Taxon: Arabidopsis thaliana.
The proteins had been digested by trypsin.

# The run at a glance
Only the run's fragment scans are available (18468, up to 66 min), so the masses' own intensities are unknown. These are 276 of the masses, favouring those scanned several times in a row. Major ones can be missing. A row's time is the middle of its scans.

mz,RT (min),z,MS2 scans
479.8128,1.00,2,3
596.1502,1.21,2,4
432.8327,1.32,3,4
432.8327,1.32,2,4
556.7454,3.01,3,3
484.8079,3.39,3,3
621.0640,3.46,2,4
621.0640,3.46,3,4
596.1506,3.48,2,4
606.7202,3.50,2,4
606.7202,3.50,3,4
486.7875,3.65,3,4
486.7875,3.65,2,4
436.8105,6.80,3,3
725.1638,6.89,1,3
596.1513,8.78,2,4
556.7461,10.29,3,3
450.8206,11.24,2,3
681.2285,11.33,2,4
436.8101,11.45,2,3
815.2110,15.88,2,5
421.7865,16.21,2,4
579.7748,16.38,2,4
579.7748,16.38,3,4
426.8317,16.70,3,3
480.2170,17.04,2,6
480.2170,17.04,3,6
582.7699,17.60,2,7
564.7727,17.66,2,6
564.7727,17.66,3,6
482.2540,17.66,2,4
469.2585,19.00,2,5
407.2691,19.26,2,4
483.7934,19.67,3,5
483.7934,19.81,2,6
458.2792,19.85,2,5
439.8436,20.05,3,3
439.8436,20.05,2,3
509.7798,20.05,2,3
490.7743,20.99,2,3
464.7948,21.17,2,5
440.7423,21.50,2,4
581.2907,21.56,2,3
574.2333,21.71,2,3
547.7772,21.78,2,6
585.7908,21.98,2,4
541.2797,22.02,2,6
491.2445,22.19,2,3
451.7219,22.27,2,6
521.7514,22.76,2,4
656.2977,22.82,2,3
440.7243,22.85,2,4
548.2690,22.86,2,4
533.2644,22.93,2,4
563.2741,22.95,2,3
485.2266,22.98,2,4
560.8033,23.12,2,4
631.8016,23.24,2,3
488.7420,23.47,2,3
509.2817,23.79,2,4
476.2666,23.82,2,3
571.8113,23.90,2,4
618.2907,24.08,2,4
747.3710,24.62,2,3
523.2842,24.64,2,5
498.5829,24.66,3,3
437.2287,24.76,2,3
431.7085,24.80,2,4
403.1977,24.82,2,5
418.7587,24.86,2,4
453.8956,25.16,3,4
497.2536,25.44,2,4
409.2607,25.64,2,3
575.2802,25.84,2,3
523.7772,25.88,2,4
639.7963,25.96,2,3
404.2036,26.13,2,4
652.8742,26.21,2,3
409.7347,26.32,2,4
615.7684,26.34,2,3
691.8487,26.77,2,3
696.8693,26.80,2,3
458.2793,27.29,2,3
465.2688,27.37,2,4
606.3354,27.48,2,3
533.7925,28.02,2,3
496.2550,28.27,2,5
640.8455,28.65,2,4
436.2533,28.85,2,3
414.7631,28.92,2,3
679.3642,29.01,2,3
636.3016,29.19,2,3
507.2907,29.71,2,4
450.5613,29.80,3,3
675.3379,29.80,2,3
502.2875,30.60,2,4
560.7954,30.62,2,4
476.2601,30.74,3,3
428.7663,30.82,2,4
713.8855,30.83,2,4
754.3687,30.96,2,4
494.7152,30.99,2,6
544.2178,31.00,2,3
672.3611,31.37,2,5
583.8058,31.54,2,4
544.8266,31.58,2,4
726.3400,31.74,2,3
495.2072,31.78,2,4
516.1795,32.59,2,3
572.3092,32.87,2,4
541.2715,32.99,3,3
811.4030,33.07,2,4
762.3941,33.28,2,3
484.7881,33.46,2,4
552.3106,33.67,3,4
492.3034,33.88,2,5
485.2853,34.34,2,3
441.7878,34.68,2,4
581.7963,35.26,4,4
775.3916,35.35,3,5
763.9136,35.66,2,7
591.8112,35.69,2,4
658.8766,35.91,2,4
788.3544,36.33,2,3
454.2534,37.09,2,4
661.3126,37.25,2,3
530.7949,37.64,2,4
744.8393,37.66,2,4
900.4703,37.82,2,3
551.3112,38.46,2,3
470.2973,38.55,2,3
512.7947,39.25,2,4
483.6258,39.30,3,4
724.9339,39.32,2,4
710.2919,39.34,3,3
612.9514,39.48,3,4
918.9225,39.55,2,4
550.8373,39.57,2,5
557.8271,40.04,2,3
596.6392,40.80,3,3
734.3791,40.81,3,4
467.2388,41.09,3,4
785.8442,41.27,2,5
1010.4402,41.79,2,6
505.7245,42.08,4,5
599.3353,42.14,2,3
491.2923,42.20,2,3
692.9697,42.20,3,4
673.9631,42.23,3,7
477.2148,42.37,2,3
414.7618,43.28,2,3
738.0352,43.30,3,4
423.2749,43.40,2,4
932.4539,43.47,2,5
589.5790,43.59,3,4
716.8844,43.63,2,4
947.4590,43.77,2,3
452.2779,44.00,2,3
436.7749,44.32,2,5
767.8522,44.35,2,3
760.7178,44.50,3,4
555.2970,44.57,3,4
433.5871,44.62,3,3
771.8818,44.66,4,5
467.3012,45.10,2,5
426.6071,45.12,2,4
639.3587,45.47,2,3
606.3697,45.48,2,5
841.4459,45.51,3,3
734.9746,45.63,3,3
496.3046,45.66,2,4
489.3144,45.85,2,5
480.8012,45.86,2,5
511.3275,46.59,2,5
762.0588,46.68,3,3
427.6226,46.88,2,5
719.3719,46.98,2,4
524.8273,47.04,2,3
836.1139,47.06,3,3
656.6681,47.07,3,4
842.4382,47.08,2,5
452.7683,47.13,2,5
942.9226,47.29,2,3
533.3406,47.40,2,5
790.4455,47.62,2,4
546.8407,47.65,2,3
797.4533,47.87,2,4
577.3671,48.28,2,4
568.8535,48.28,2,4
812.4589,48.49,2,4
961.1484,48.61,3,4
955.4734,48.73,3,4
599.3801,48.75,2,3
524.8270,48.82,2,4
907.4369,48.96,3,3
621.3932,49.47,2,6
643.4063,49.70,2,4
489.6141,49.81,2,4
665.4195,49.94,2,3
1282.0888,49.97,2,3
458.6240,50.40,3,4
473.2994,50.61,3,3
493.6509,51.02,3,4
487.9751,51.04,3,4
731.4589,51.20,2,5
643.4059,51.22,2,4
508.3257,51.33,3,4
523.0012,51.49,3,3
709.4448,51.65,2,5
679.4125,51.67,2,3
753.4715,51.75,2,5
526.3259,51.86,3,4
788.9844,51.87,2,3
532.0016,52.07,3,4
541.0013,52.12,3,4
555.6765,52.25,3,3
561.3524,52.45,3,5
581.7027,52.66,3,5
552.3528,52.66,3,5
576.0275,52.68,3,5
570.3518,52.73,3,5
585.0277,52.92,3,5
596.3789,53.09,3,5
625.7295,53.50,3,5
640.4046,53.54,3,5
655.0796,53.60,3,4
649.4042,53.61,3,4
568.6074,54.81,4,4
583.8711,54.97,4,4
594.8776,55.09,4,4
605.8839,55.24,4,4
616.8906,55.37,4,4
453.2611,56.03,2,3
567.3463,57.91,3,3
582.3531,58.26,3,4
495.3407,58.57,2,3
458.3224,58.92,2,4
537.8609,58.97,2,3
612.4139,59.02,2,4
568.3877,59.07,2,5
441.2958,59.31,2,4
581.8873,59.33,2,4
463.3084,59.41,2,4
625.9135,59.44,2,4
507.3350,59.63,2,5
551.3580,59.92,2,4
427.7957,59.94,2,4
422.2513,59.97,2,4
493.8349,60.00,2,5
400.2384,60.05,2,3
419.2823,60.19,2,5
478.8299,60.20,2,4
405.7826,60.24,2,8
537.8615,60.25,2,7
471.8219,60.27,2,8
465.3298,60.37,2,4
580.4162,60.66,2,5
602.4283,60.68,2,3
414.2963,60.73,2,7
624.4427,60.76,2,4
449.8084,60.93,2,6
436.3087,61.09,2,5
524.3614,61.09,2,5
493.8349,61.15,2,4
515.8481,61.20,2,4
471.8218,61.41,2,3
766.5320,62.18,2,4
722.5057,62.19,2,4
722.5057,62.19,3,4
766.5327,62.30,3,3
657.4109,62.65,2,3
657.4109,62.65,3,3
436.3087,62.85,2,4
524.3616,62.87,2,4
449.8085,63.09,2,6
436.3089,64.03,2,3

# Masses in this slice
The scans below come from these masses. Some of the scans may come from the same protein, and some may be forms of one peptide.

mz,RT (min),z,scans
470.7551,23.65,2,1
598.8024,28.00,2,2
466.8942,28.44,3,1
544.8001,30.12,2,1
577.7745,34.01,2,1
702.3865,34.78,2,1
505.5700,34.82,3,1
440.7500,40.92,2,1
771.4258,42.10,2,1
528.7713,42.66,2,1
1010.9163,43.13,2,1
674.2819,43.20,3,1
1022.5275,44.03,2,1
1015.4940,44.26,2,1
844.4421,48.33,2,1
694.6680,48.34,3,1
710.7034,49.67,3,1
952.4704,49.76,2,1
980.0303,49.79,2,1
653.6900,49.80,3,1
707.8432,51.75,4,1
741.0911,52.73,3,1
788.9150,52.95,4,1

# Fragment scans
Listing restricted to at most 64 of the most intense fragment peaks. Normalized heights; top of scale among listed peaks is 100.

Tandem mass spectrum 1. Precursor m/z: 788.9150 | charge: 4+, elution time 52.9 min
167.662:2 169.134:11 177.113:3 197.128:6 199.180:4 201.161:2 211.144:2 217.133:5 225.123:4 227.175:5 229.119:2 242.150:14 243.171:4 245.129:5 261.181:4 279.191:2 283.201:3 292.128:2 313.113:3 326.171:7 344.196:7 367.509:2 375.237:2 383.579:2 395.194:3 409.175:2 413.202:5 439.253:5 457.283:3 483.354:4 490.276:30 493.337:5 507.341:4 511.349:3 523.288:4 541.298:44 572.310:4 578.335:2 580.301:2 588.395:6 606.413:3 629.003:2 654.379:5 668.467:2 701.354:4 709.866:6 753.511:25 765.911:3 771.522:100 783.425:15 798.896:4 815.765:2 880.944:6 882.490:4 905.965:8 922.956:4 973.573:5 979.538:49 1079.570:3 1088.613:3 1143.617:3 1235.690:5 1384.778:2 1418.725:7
Peak assignments:
541.298 → y5
654.379 → y6 +L
783.425 → y7 +E
882.490 → y8 +V
979.538 → y9 +P
490.276 → y9++
242.150 → b2 +IQ
765.911 → b13++
523.288 → y5-H2O
225.123 → b2-NH3
326.171 → internal PVE
344.196 → internal PFV
395.194 → internal PPAE
439.253 → internal PVEL
457.283 → internal PFVL
572.310 → internal PFVLD
701.354 → internal PFVLDE
Suggested sequence: IQPFVLDELKEAFELNDTAPVELPPAEK
Match probability: 90%

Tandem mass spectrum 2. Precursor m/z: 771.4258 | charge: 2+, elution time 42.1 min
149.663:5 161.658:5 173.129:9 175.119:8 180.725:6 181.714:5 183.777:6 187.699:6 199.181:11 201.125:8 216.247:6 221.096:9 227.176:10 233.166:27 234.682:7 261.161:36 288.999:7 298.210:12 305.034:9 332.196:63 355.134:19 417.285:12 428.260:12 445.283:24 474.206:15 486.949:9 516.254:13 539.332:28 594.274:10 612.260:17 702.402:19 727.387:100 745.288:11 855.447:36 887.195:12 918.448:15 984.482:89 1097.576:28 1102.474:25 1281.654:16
Peak assignments:
175.119 → y1 +R
727.387 → y6
855.447 → y7 +Q
984.482 → y8 +E
1097.576 → y9 +I
261.161 → b2 +LF
332.196 → b3 +A
445.283 → b4 +L
233.166 → a2
417.285 → a4
199.181 → internal LI-CO
227.176 → internal LI
Suggested sequence: LFALIEQPVNNQR
Match probability: 99%

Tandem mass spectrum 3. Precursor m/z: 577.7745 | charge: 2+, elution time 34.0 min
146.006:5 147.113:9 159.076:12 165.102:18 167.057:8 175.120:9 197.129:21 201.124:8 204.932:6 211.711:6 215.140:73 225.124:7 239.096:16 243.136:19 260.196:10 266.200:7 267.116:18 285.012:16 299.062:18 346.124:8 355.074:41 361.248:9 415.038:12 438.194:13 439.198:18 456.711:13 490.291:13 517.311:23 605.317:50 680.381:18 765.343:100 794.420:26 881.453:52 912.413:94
Peak assignments:
147.113 → y1 +K
260.196 → y2 +L
361.248 → y3 +T
490.291 → y4 +E
605.317 → y5 +D
765.343 → y6 +C(cam)
912.413 → y7 +F
456.711 → y7++
243.136 → b2 +EI
225.124 → b2-H2O
215.140 → a2
346.124 → internal DET
Suggested sequence: EIFC(cam)DETLK
Match probability: 99%

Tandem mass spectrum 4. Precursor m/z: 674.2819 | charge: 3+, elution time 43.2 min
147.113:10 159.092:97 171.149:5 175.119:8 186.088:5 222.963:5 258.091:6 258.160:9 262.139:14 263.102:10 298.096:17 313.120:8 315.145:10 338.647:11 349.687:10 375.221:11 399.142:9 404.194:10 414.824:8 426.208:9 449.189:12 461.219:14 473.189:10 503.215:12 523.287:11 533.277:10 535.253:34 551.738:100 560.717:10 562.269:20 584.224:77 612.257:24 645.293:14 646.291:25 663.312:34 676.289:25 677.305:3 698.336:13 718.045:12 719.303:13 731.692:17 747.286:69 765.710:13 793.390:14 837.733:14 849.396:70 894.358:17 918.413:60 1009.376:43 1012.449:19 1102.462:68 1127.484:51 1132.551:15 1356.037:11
Peak assignments:
147.113 → y1 +K
262.139 → y2 +D
375.221 → y3 +I
535.253 → y4 +C(cam)
663.312 → y5 +Q
849.396 → y6 +W
1012.449 → y7 +Y
1127.484 → y8 +D
719.303 → y10++ +YF
298.096 → b2 +HC(cam)
399.142 → b3 +T
584.224 → b5 +GQ
747.286 → b6 +Y
894.358 → b7 +F
1009.376 → b8 +D
645.293 → y5-H2O
646.291 → y5-NH3
186.088 → internal GQ
263.102 → internal FD
315.145 → internal WQ
159.092 → immonium W
Suggested sequence: HC(cam)TGQYFDYWQC(cam)IDK
Match probability: 99%

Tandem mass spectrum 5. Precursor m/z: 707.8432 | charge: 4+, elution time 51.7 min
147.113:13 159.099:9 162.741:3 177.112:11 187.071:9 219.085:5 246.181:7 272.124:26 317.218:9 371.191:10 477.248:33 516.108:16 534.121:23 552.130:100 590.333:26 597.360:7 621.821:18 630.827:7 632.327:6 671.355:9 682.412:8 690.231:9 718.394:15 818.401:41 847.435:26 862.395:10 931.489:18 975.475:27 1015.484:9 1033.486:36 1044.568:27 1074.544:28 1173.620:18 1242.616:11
Peak assignments:
147.113 → y1 +K
246.181 → y2 +V
317.218 → y3 +A
477.248 → y4 +C(cam)
590.333 → y5 +I
718.394 → y6 +Q
847.435 → y7 +E
862.395 → b8
975.475 → b9 +I
1074.544 → b10 +V
1173.620 → b11 +V
630.827 → b12++ +S
1015.484 → y9-H2O
621.821 → b12-H2O++
671.355 → b13-H2O++
187.071 → internal EG
371.191 → internal EQI
Suggested sequence: LGFDEGKDIVVSVMSSMGEEQIC(cam)AVK
Match probability: 99%

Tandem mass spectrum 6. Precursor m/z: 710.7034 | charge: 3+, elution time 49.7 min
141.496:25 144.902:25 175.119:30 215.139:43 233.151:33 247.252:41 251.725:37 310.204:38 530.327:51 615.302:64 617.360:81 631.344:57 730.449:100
Peak assignments:
175.119 → y1 +R
530.327 → y4 +LLE
617.360 → y5 +S
730.449 → y6 +L
631.344 → b5
Suggested sequence: KLPEYPAEEDEVLSLLER
Match probability: 90%

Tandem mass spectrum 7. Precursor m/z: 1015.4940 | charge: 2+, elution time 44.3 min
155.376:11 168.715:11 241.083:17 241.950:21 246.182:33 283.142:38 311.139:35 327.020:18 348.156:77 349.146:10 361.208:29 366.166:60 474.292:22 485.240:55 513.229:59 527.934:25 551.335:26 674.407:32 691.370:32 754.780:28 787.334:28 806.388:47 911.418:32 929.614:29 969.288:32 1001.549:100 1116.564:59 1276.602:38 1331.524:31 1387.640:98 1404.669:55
Peak assignments:
246.182 → y2 +VK
361.208 → y3 +D
474.292 → y4 +L
674.407 → y6 +TV
1001.549 → y9 +PTE
1116.564 → y10 +D
1276.602 → y11 +C(cam)
1404.669 → y12 +Q
366.166 → b3 +TTY
513.229 → b4 +F
1387.640 → y12-NH3
348.156 → b3-H2O
485.240 → a4
283.142 → internal YF-CO
311.139 → internal YF
Suggested sequence: TTYFIQC(cam)DPTETVLDVK
Match probability: 99%

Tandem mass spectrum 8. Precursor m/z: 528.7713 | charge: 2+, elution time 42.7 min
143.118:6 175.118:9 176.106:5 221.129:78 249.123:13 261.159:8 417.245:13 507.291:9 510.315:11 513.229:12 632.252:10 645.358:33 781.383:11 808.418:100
Peak assignments:
175.118 → y1 +R
417.245 → y3 +LE
645.358 → y5 +DL
808.418 → y6 +Y
249.123 → b2 +TF
221.129 → a2
Suggested sequence: TFYDLLER
Match probability: 99%

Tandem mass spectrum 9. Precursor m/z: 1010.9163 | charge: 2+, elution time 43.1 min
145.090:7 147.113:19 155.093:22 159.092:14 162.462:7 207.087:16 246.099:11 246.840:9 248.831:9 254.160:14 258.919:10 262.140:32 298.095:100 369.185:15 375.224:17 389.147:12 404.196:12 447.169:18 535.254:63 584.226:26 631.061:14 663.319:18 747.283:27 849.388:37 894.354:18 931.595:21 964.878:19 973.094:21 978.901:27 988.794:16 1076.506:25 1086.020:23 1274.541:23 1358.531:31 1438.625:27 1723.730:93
The same neutral mass as scan 4, at another charge and at about the same time. Recurring here: that scan's b6, b7, y1, y2, y3, y4, y5 and y6.
Peak assignments:
147.113 → y1 +K
262.140 → y2 +D
375.224 → y3 +I
535.254 → y4 +C(cam)
663.319 → y5 +Q
849.388 → y6 +W
1274.541 → y9 +FDY
1723.730 → y13
298.095 → b2 +HC(cam)
584.226 → b5 +TGQ
747.283 → b6 +Y
894.354 → b7 +F
1358.531 → b10 +DYW
389.147 → internal C(cam)ID
159.092 → immonium W
Suggested sequence: HC(cam)TGQYFDYWQC(cam)IDK
Match probability: 99%

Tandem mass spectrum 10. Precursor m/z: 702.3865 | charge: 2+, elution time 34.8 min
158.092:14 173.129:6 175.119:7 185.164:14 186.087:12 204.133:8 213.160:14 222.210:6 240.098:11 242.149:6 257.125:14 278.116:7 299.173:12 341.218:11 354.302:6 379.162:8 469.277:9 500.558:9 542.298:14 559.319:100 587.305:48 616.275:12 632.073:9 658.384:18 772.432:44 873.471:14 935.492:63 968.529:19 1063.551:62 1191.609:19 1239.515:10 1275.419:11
Peak assignments:
175.119 → y1 +R
559.319 → y5
658.384 → y6 +V
772.432 → y7 +N
935.492 → y8 +Y
1063.551 → y9 +Q
1191.609 → y10 +Q
213.160 → b2 +VL
341.218 → b3 +Q
469.277 → b4 +Q
158.092 → y1-NH3
587.305 → y10-H2O++
185.164 → a2
242.149 → internal LQ
257.125 → internal QQ
278.116 → internal YN
Suggested sequence: VLQQYNVPISSR
Match probability: 99%

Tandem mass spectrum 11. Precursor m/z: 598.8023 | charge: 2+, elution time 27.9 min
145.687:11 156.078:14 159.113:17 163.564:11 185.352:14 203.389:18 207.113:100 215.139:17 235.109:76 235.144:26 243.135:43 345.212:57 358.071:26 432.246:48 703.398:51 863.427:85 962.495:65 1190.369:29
Peak assignments:
345.212 → y3 +PTK
432.246 → y4 +S
703.398 → y7 +SAI
863.427 → y8 +C(cam)
962.495 → y9 +V
235.109 → b2 +AY
207.113 → a2
Suggested sequence: AYVC(cam)SAISPTK
Match probability: 99%

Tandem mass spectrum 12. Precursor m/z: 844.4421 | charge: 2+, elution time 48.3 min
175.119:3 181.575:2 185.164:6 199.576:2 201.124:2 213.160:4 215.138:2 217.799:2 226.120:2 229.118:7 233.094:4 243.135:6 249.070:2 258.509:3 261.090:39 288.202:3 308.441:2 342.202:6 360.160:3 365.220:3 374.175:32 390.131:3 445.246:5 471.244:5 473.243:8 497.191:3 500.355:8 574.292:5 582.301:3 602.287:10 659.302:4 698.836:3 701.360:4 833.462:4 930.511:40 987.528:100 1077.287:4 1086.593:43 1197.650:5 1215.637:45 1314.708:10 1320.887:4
Peak assignments:
175.119 → y1 +R
288.202 → y2 +I
500.355 → y4 +LV
833.462 → y7 +SMD
930.511 → y8 +P
987.528 → y9 +G
1086.593 → y10 +V
1215.637 → y11 +E
1314.708 → y12 +V
261.090 → b2 +ME
374.175 → b3 +L
473.243 → b4 +V
602.287 → b5 +E
701.360 → b6 +V
233.094 → a2
445.246 → a4
574.292 → a5
185.164 → internal LV-CO
201.124 → internal VE-CO
213.160 → internal LV
215.138 → internal EL-CO
229.118 → internal VE
243.135 → internal EL
342.202 → internal ELV
360.160 → internal MDL
471.244 → internal ELVE
Suggested sequence: MELVEVGPSMDLVIR
Match probability: 99%

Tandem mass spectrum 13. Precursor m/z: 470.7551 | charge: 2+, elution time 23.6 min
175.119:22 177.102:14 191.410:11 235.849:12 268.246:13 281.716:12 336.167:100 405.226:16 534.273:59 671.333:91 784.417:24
Peak assignments:
175.119 → y1 +R
405.226 → y3 +MV
534.273 → y4 +E
671.333 → y5 +H
336.167 → y5++
784.417 → y6 +I
Suggested sequence: GVIHEMVR
Match probability: 99%

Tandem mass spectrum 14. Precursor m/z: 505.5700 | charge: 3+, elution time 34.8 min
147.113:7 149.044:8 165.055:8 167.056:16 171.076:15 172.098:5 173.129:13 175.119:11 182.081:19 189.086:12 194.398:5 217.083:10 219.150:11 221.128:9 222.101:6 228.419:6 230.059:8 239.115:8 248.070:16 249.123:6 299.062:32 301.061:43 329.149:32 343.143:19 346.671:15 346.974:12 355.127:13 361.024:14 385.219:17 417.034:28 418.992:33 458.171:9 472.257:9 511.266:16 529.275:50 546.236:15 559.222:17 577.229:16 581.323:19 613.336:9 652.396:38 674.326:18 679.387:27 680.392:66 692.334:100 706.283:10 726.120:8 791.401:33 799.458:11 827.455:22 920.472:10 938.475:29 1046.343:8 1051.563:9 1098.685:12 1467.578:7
Peak assignments:
147.113 → y1 +K
385.219 → y3 +HT
472.257 → y4 +S
529.275 → y5 +G
692.334 → y6 +Y
346.671 → y6++
791.401 → y7 +V
938.475 → y8 +F
1051.563 → y9 +I
217.083 → b2 +TD
577.229 → b5 +C(cam)SI
511.266 → y5-H2O
674.326 → y6-H2O
920.472 → y8-H2O
559.222 → b5-H2O
706.283 → b6-H2O
189.086 → a2
Suggested sequence: TDC(cam)SIFVYGSHTK
Match probability: 99%

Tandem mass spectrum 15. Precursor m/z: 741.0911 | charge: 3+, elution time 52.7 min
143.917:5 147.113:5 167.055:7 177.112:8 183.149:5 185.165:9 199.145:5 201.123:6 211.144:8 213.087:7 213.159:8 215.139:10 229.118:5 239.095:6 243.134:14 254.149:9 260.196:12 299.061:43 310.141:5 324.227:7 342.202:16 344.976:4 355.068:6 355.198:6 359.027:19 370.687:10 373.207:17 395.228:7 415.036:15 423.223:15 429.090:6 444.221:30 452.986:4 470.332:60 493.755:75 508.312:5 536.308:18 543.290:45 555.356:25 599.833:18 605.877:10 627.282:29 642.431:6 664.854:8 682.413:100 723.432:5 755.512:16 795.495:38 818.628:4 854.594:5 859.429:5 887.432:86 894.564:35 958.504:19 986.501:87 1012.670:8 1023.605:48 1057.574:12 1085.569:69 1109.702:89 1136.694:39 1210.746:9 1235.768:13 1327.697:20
Peak assignments:
147.113 → y1 +K
260.196 → y2 +L
470.332 → y4 +PI
682.413 → y6 +PD
795.495 → y7 +I
894.564 → y8 +V
1023.605 → y9 +E
1136.694 → y10 +I
1235.768 → y11 +V
627.282 → b7
370.687 → b8++ +L
887.432 → b9 +F
444.221 → b9++
986.501 → b10 +V
493.755 → b10++
1085.569 → b11 +V
543.290 → b11++
599.833 → b12++ +I
1327.697 → b13 +E
958.504 → a10
1057.574 → a11
183.149 → internal IP-CO
185.165 → internal VI-CO
199.145 → internal VV
201.123 → internal DL-CO
211.144 → internal IP
213.087 → internal PD
213.159 → internal VI
215.139 → internal IE-CO
229.118 → internal DL
243.134 → internal IE
310.141 → internal PDP
324.227 → internal PIL
342.202 → internal VIE
423.223 → internal IPDP
536.308 → internal PDPIL
Suggested sequence: RGGSPGDLFVVIEVIPDPILK
Match probability: 99%

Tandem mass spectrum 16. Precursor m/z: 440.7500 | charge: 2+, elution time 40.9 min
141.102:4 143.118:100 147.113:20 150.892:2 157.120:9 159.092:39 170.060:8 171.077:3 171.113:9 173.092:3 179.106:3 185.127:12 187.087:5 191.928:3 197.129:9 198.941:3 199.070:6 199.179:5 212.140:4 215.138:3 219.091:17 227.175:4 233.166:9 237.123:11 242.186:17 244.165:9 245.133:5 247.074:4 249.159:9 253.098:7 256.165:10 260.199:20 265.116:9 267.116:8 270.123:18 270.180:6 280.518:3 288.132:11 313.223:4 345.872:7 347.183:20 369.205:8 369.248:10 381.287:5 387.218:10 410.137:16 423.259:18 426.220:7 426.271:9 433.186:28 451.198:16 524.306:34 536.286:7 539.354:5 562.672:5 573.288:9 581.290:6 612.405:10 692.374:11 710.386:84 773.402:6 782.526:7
Peak assignments:
147.113 → y1 +K
260.199 → y2 +I
423.259 → y3 +Y
524.306 → y4 +T
710.386 → y5 +W
171.113 → b2 +GI
242.186 → y2-H2O
692.374 → y5-H2O
347.183 → y5-NH3++
143.118 → a2
237.123 → internal TY-CO
265.116 → internal TY
270.123 → internal WT-H2O
288.132 → internal WT
433.186 → internal WTY-H2O
451.198 → internal WTY
159.092 → immonium W
Suggested sequence: GIWTYIK
Match probability: 85%
Alternative assignments: something unlisted (15%)

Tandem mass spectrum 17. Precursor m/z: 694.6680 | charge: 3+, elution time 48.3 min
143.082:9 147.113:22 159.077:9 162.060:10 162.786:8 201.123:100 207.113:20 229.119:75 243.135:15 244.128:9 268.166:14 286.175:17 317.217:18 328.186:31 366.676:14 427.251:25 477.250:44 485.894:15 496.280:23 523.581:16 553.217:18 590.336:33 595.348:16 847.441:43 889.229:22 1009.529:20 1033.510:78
Compared with scan 5, this peptide measures about 746.36 Da lighter. Recurring here: scan 5's y1, y3, y4, y5 and y7. Shifted by that mass: that scan's b9 to 229.119 (b2 here), b10 to 328.186 (b3 here), b11 to 427.251 (b4 here).
Peak assignments:
147.113 → y1 +K
317.217 → y3 +AV
477.250 → y4 +C(cam)
590.336 → y5 +I
847.441 → y7 +EQ
1033.510 → y9 +GE
229.119 → b2 +DI
328.186 → b3 +V
427.251 → b4 +V
496.280 → b5-H2O
595.348 → b6-H2O
201.123 → a2
268.166 → internal VVS-H2O
286.175 → internal VVS
Suggested sequence: DIVVSVMSSMGEEQIC(cam)AVK
Match probability: 99%

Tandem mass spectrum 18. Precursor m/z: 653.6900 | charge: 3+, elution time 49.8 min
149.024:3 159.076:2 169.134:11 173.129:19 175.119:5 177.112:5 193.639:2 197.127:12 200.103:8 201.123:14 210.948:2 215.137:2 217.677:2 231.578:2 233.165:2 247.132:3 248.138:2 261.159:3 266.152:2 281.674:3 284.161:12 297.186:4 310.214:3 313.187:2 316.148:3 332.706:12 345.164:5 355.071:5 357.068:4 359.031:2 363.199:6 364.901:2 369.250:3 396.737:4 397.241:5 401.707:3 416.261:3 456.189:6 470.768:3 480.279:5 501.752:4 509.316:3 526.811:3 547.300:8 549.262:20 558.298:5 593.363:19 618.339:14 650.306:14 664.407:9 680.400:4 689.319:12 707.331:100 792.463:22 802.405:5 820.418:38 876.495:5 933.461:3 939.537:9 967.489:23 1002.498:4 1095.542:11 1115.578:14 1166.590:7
Peak assignments:
175.119 → y1 +R
363.199 → y3 +TS
549.262 → y5 +GE
650.306 → y6 +T
707.331 → y7 +G
820.418 → y8 +L
967.489 → y9 +F
1095.542 → y10 +Q
1166.590 → y11 +A
201.123 → b2 +VT
397.241 → b4 +PV
680.400 → b7 +SPV
689.319 → y7-H2O
345.164 → y7-H2O++
802.405 → y8-H2O
401.707 → y8-H2O++
173.129 → a2
369.250 → a4
159.076 → internal GT
169.134 → internal PV-CO
197.127 → internal PV
200.103 → internal AQ
233.165 → internal FL-CO
261.159 → internal FL
266.152 → internal PVS-H2O
284.161 → internal PVS
310.214 → internal PVL
313.187 → internal LAQ
480.279 → internal PVSPV
593.363 → internal PVSPVL
Suggested sequence: VTPVSPVLAQFLGTGETSR
Match probability: 99%

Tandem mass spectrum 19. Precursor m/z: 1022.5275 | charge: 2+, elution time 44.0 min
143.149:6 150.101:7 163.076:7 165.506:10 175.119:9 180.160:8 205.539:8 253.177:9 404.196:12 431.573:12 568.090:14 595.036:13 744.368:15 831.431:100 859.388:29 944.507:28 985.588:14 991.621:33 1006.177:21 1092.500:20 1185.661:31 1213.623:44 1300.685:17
Peak assignments:
175.119 → y1 +R
831.431 → y8
944.507 → y9 +I
1185.661 → y11 +QL
1300.685 → y12 +D
744.368 → b7
859.388 → b8 +D
1213.623 → b11 +QLI
Suggested sequence: KGEGMQLDQLIPNASLSSR
Match probability: 90%

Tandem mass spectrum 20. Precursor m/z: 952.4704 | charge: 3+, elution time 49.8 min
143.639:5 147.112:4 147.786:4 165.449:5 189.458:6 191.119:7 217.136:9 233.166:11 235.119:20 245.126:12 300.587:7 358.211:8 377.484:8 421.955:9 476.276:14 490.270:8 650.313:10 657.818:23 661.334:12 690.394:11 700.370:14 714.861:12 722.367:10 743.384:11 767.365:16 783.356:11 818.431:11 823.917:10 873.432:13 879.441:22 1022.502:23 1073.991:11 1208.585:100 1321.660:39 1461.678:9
Peak assignments:
147.112 → y1 +K
476.276 → y4 +SEL
818.431 → y7 +ENV
1022.502 → y9 +GF
1208.585 → y11 +GE
1321.660 → y12 +I
661.334 → y12++
1073.991 → b19-H2O++
191.119 → a2
235.119 → internal PH
245.126 → internal PF
358.211 → internal PFI
Suggested sequence: FAPHEGTKPFIC(cam)FIGEGFENVSELK selected as M+2
Match probability: 90%

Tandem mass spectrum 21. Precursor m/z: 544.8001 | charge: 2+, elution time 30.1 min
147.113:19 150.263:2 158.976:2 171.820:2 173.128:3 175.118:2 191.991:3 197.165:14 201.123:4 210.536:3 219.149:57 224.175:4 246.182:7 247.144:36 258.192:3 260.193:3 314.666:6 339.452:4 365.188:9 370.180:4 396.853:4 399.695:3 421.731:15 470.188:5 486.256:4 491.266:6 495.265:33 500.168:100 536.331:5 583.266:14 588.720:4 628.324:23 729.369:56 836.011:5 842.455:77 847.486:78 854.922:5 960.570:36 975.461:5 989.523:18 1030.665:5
Peak assignments:
147.113 → y1 +K
491.266 → y4 +C(cam)AL
628.324 → y5 +H
314.666 → y5++
729.369 → y6 +T
365.188 → y6++
842.455 → y7 +L
421.731 → y7++
989.523 → y8 +F
495.265 → y8++
247.144 → b2 +VF
486.256 → y8-H2O++
219.149 → a2
Suggested sequence: VFLTHC(cam)ALK
Match probability: 99%

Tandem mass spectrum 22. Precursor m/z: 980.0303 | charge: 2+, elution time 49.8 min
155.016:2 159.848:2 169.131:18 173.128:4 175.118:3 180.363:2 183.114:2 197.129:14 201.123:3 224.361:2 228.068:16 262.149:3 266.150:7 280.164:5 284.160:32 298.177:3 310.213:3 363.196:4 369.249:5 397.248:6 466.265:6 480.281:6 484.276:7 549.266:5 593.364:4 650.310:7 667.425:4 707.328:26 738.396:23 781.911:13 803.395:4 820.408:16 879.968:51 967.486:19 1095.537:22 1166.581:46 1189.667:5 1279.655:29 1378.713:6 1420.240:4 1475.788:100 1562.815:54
The same neutral mass as scan 18, at another charge and at about the same time. The peaks in common include that scan's y3, y5, y6, y7, y8, y9, y10 and y11.
Peak assignments:
175.118 → y1 +R
262.149 → y2 +S
363.196 → y3 +T
549.266 → y5 +GE
650.310 → y6 +T
707.328 → y7 +G
820.408 → y8 +L
967.486 → y9 +F
1095.537 → y10 +Q
1166.581 → y11 +A
1279.655 → y12 +L
1378.713 → y13 +V
1475.788 → y14 +P
738.396 → y14++
1562.815 → y15 +S
781.911 → y15++
879.968 → y17++ +PV
201.123 → b2 +VT
298.177 → b3 +P
397.248 → b4 +V
484.276 → b5 +S
803.395 → y8-NH3
183.114 → b2-H2O
280.164 → b3-H2O
466.265 → b5-H2O
173.128 → a2
369.249 → a4
197.129 → internal PV
266.150 → internal PVS-H2O
284.160 → internal PVS
310.213 → internal PVL
480.281 → internal PVSPV
593.364 → internal PVSPVL
Suggested sequence: VTPVSPVLAQFLGTGETSR
Match probability: 99%

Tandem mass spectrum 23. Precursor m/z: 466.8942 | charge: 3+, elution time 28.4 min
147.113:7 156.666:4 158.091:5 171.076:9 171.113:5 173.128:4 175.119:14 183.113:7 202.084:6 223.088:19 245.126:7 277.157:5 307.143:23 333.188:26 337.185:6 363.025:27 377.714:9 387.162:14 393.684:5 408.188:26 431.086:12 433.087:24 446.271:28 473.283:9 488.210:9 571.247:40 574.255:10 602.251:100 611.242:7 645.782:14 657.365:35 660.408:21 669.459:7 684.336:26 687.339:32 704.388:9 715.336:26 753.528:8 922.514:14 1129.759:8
Peak assignments:
147.113 → y1 +K
307.143 → y2 +C(cam)
408.188 → y3 +T
571.247 → y4 +Y
684.336 → y5 +L
387.162 → b3 +RDD
488.210 → b4 +T
602.251 → b5 +N
715.336 → b6 +I
574.255 → a5
687.339 → a6
277.157 → internal LY
Suggested sequence: RDDTNILYTC(cam)K
Match probability: 99%

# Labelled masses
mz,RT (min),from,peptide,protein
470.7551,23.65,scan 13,GVIHEMVR,TOL9
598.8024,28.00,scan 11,AYVC(cam)SAISPTK,At3g23620
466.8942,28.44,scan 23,RDDTNILYTC(cam)K,DJA6
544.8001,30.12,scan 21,VFLTHC(cam)ALK,At3g23620
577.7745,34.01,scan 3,EIFC(cam)DETLK,DM2 domain-containing protein (A0A384LAY0)
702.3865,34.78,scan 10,VLQQYNVPISSR,GRXS15
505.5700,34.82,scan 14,TDC(cam)SIFVYGSHTK,At3g23620
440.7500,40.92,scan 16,GIWTYIK,DM2 domain-containing protein (A0A384LAY0)
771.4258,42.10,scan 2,LFALIEQPVNNQR,Ubiquitin-like domain-containing protein (A0A5S9YEY4)
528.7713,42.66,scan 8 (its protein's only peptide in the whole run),TFYDLLER,At2g47380 (or a close relative) (rests on one peptide)
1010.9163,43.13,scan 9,HC(cam)TGQYFDYWQC(cam)IDK,QCR6-1
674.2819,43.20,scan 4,HC(cam)TGQYFDYWQC(cam)IDK,QCR6-1
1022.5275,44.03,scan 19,KGEGMQLDQLIPNASLSSR,MED19B
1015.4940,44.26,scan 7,TTYFIQC(cam)DPTETVLDVK,Ubiquitin-like domain-containing protein (A0A5S9YEY4)
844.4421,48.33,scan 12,MELVEVGPSMDLVIR,At3g23620
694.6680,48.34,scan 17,DIVVSVMSSMGEEQIC(cam)AVK,ELF5A-2
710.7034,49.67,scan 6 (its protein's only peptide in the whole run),KLPEYPAEEDEVLSLLER,RH10 (rests on one peptide)
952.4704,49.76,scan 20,FAPHEGTKPFIC(cam)FIGEGFENVSELK selected as M+2,At3g23620
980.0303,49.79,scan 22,VTPVSPVLAQFLGTGETSR,DM2 domain-containing protein (A0A384LAY0)
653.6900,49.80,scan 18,VTPVSPVLAQFLGTGETSR,DM2 domain-containing protein (A0A384LAY0)
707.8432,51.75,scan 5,LGFDEGKDIVVSVMSSMGEEQIC(cam)AVK,ELF5A-2
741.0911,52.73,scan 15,RGGSPGDLFVVIEVIPDPILK,DJA6
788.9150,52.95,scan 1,IQPFVLDELKEAFELNDTAPVELPPAEK,MED19B

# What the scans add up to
- Scans 1 and 19: 2 peptides of Probable mediator of RNA polymerase II transcription subunit 19b (MED19B, Q6NQD9). These scans cover residues 59-77 and 83-110 of its 207 residues.
- Scans 2 and 7: 2 peptides of Ubiquitin-like domain-containing protein (C24_LOCUS25902, A0A5S9YEY4). These scans cover residues 15-31 and 34-46 of its 98 residues.
- Scans 3, 16, 18 and 22: 3 peptides of DM2 domain-containing protein (At3g03590, A0A384LAY0). These scans cover residues 67-85, 91-97 and 109-117 of its 143 residues.
- Scans 5 and 17: 2 peptides of Eukaryotic translation initiation factor 5A-2 (ELF5A-2, Q93VP3). These scans cover residues 128-153 of its 159 residues.
- Scans 11, 12, 14, 20 and 21: 5 peptides of Ribosome production factor 2 homolog (At3g23620, Q9LUG5). These scans cover residues 85-97, 136-160, 186-205 and 216-230 of its 314 residues.
- Scans 15 and 23: 2 peptides of Chaperone protein dnaJ A6, chloroplastic (DJA6, Q9SJZ7). These scans cover residues 320-351 of its 442 residues.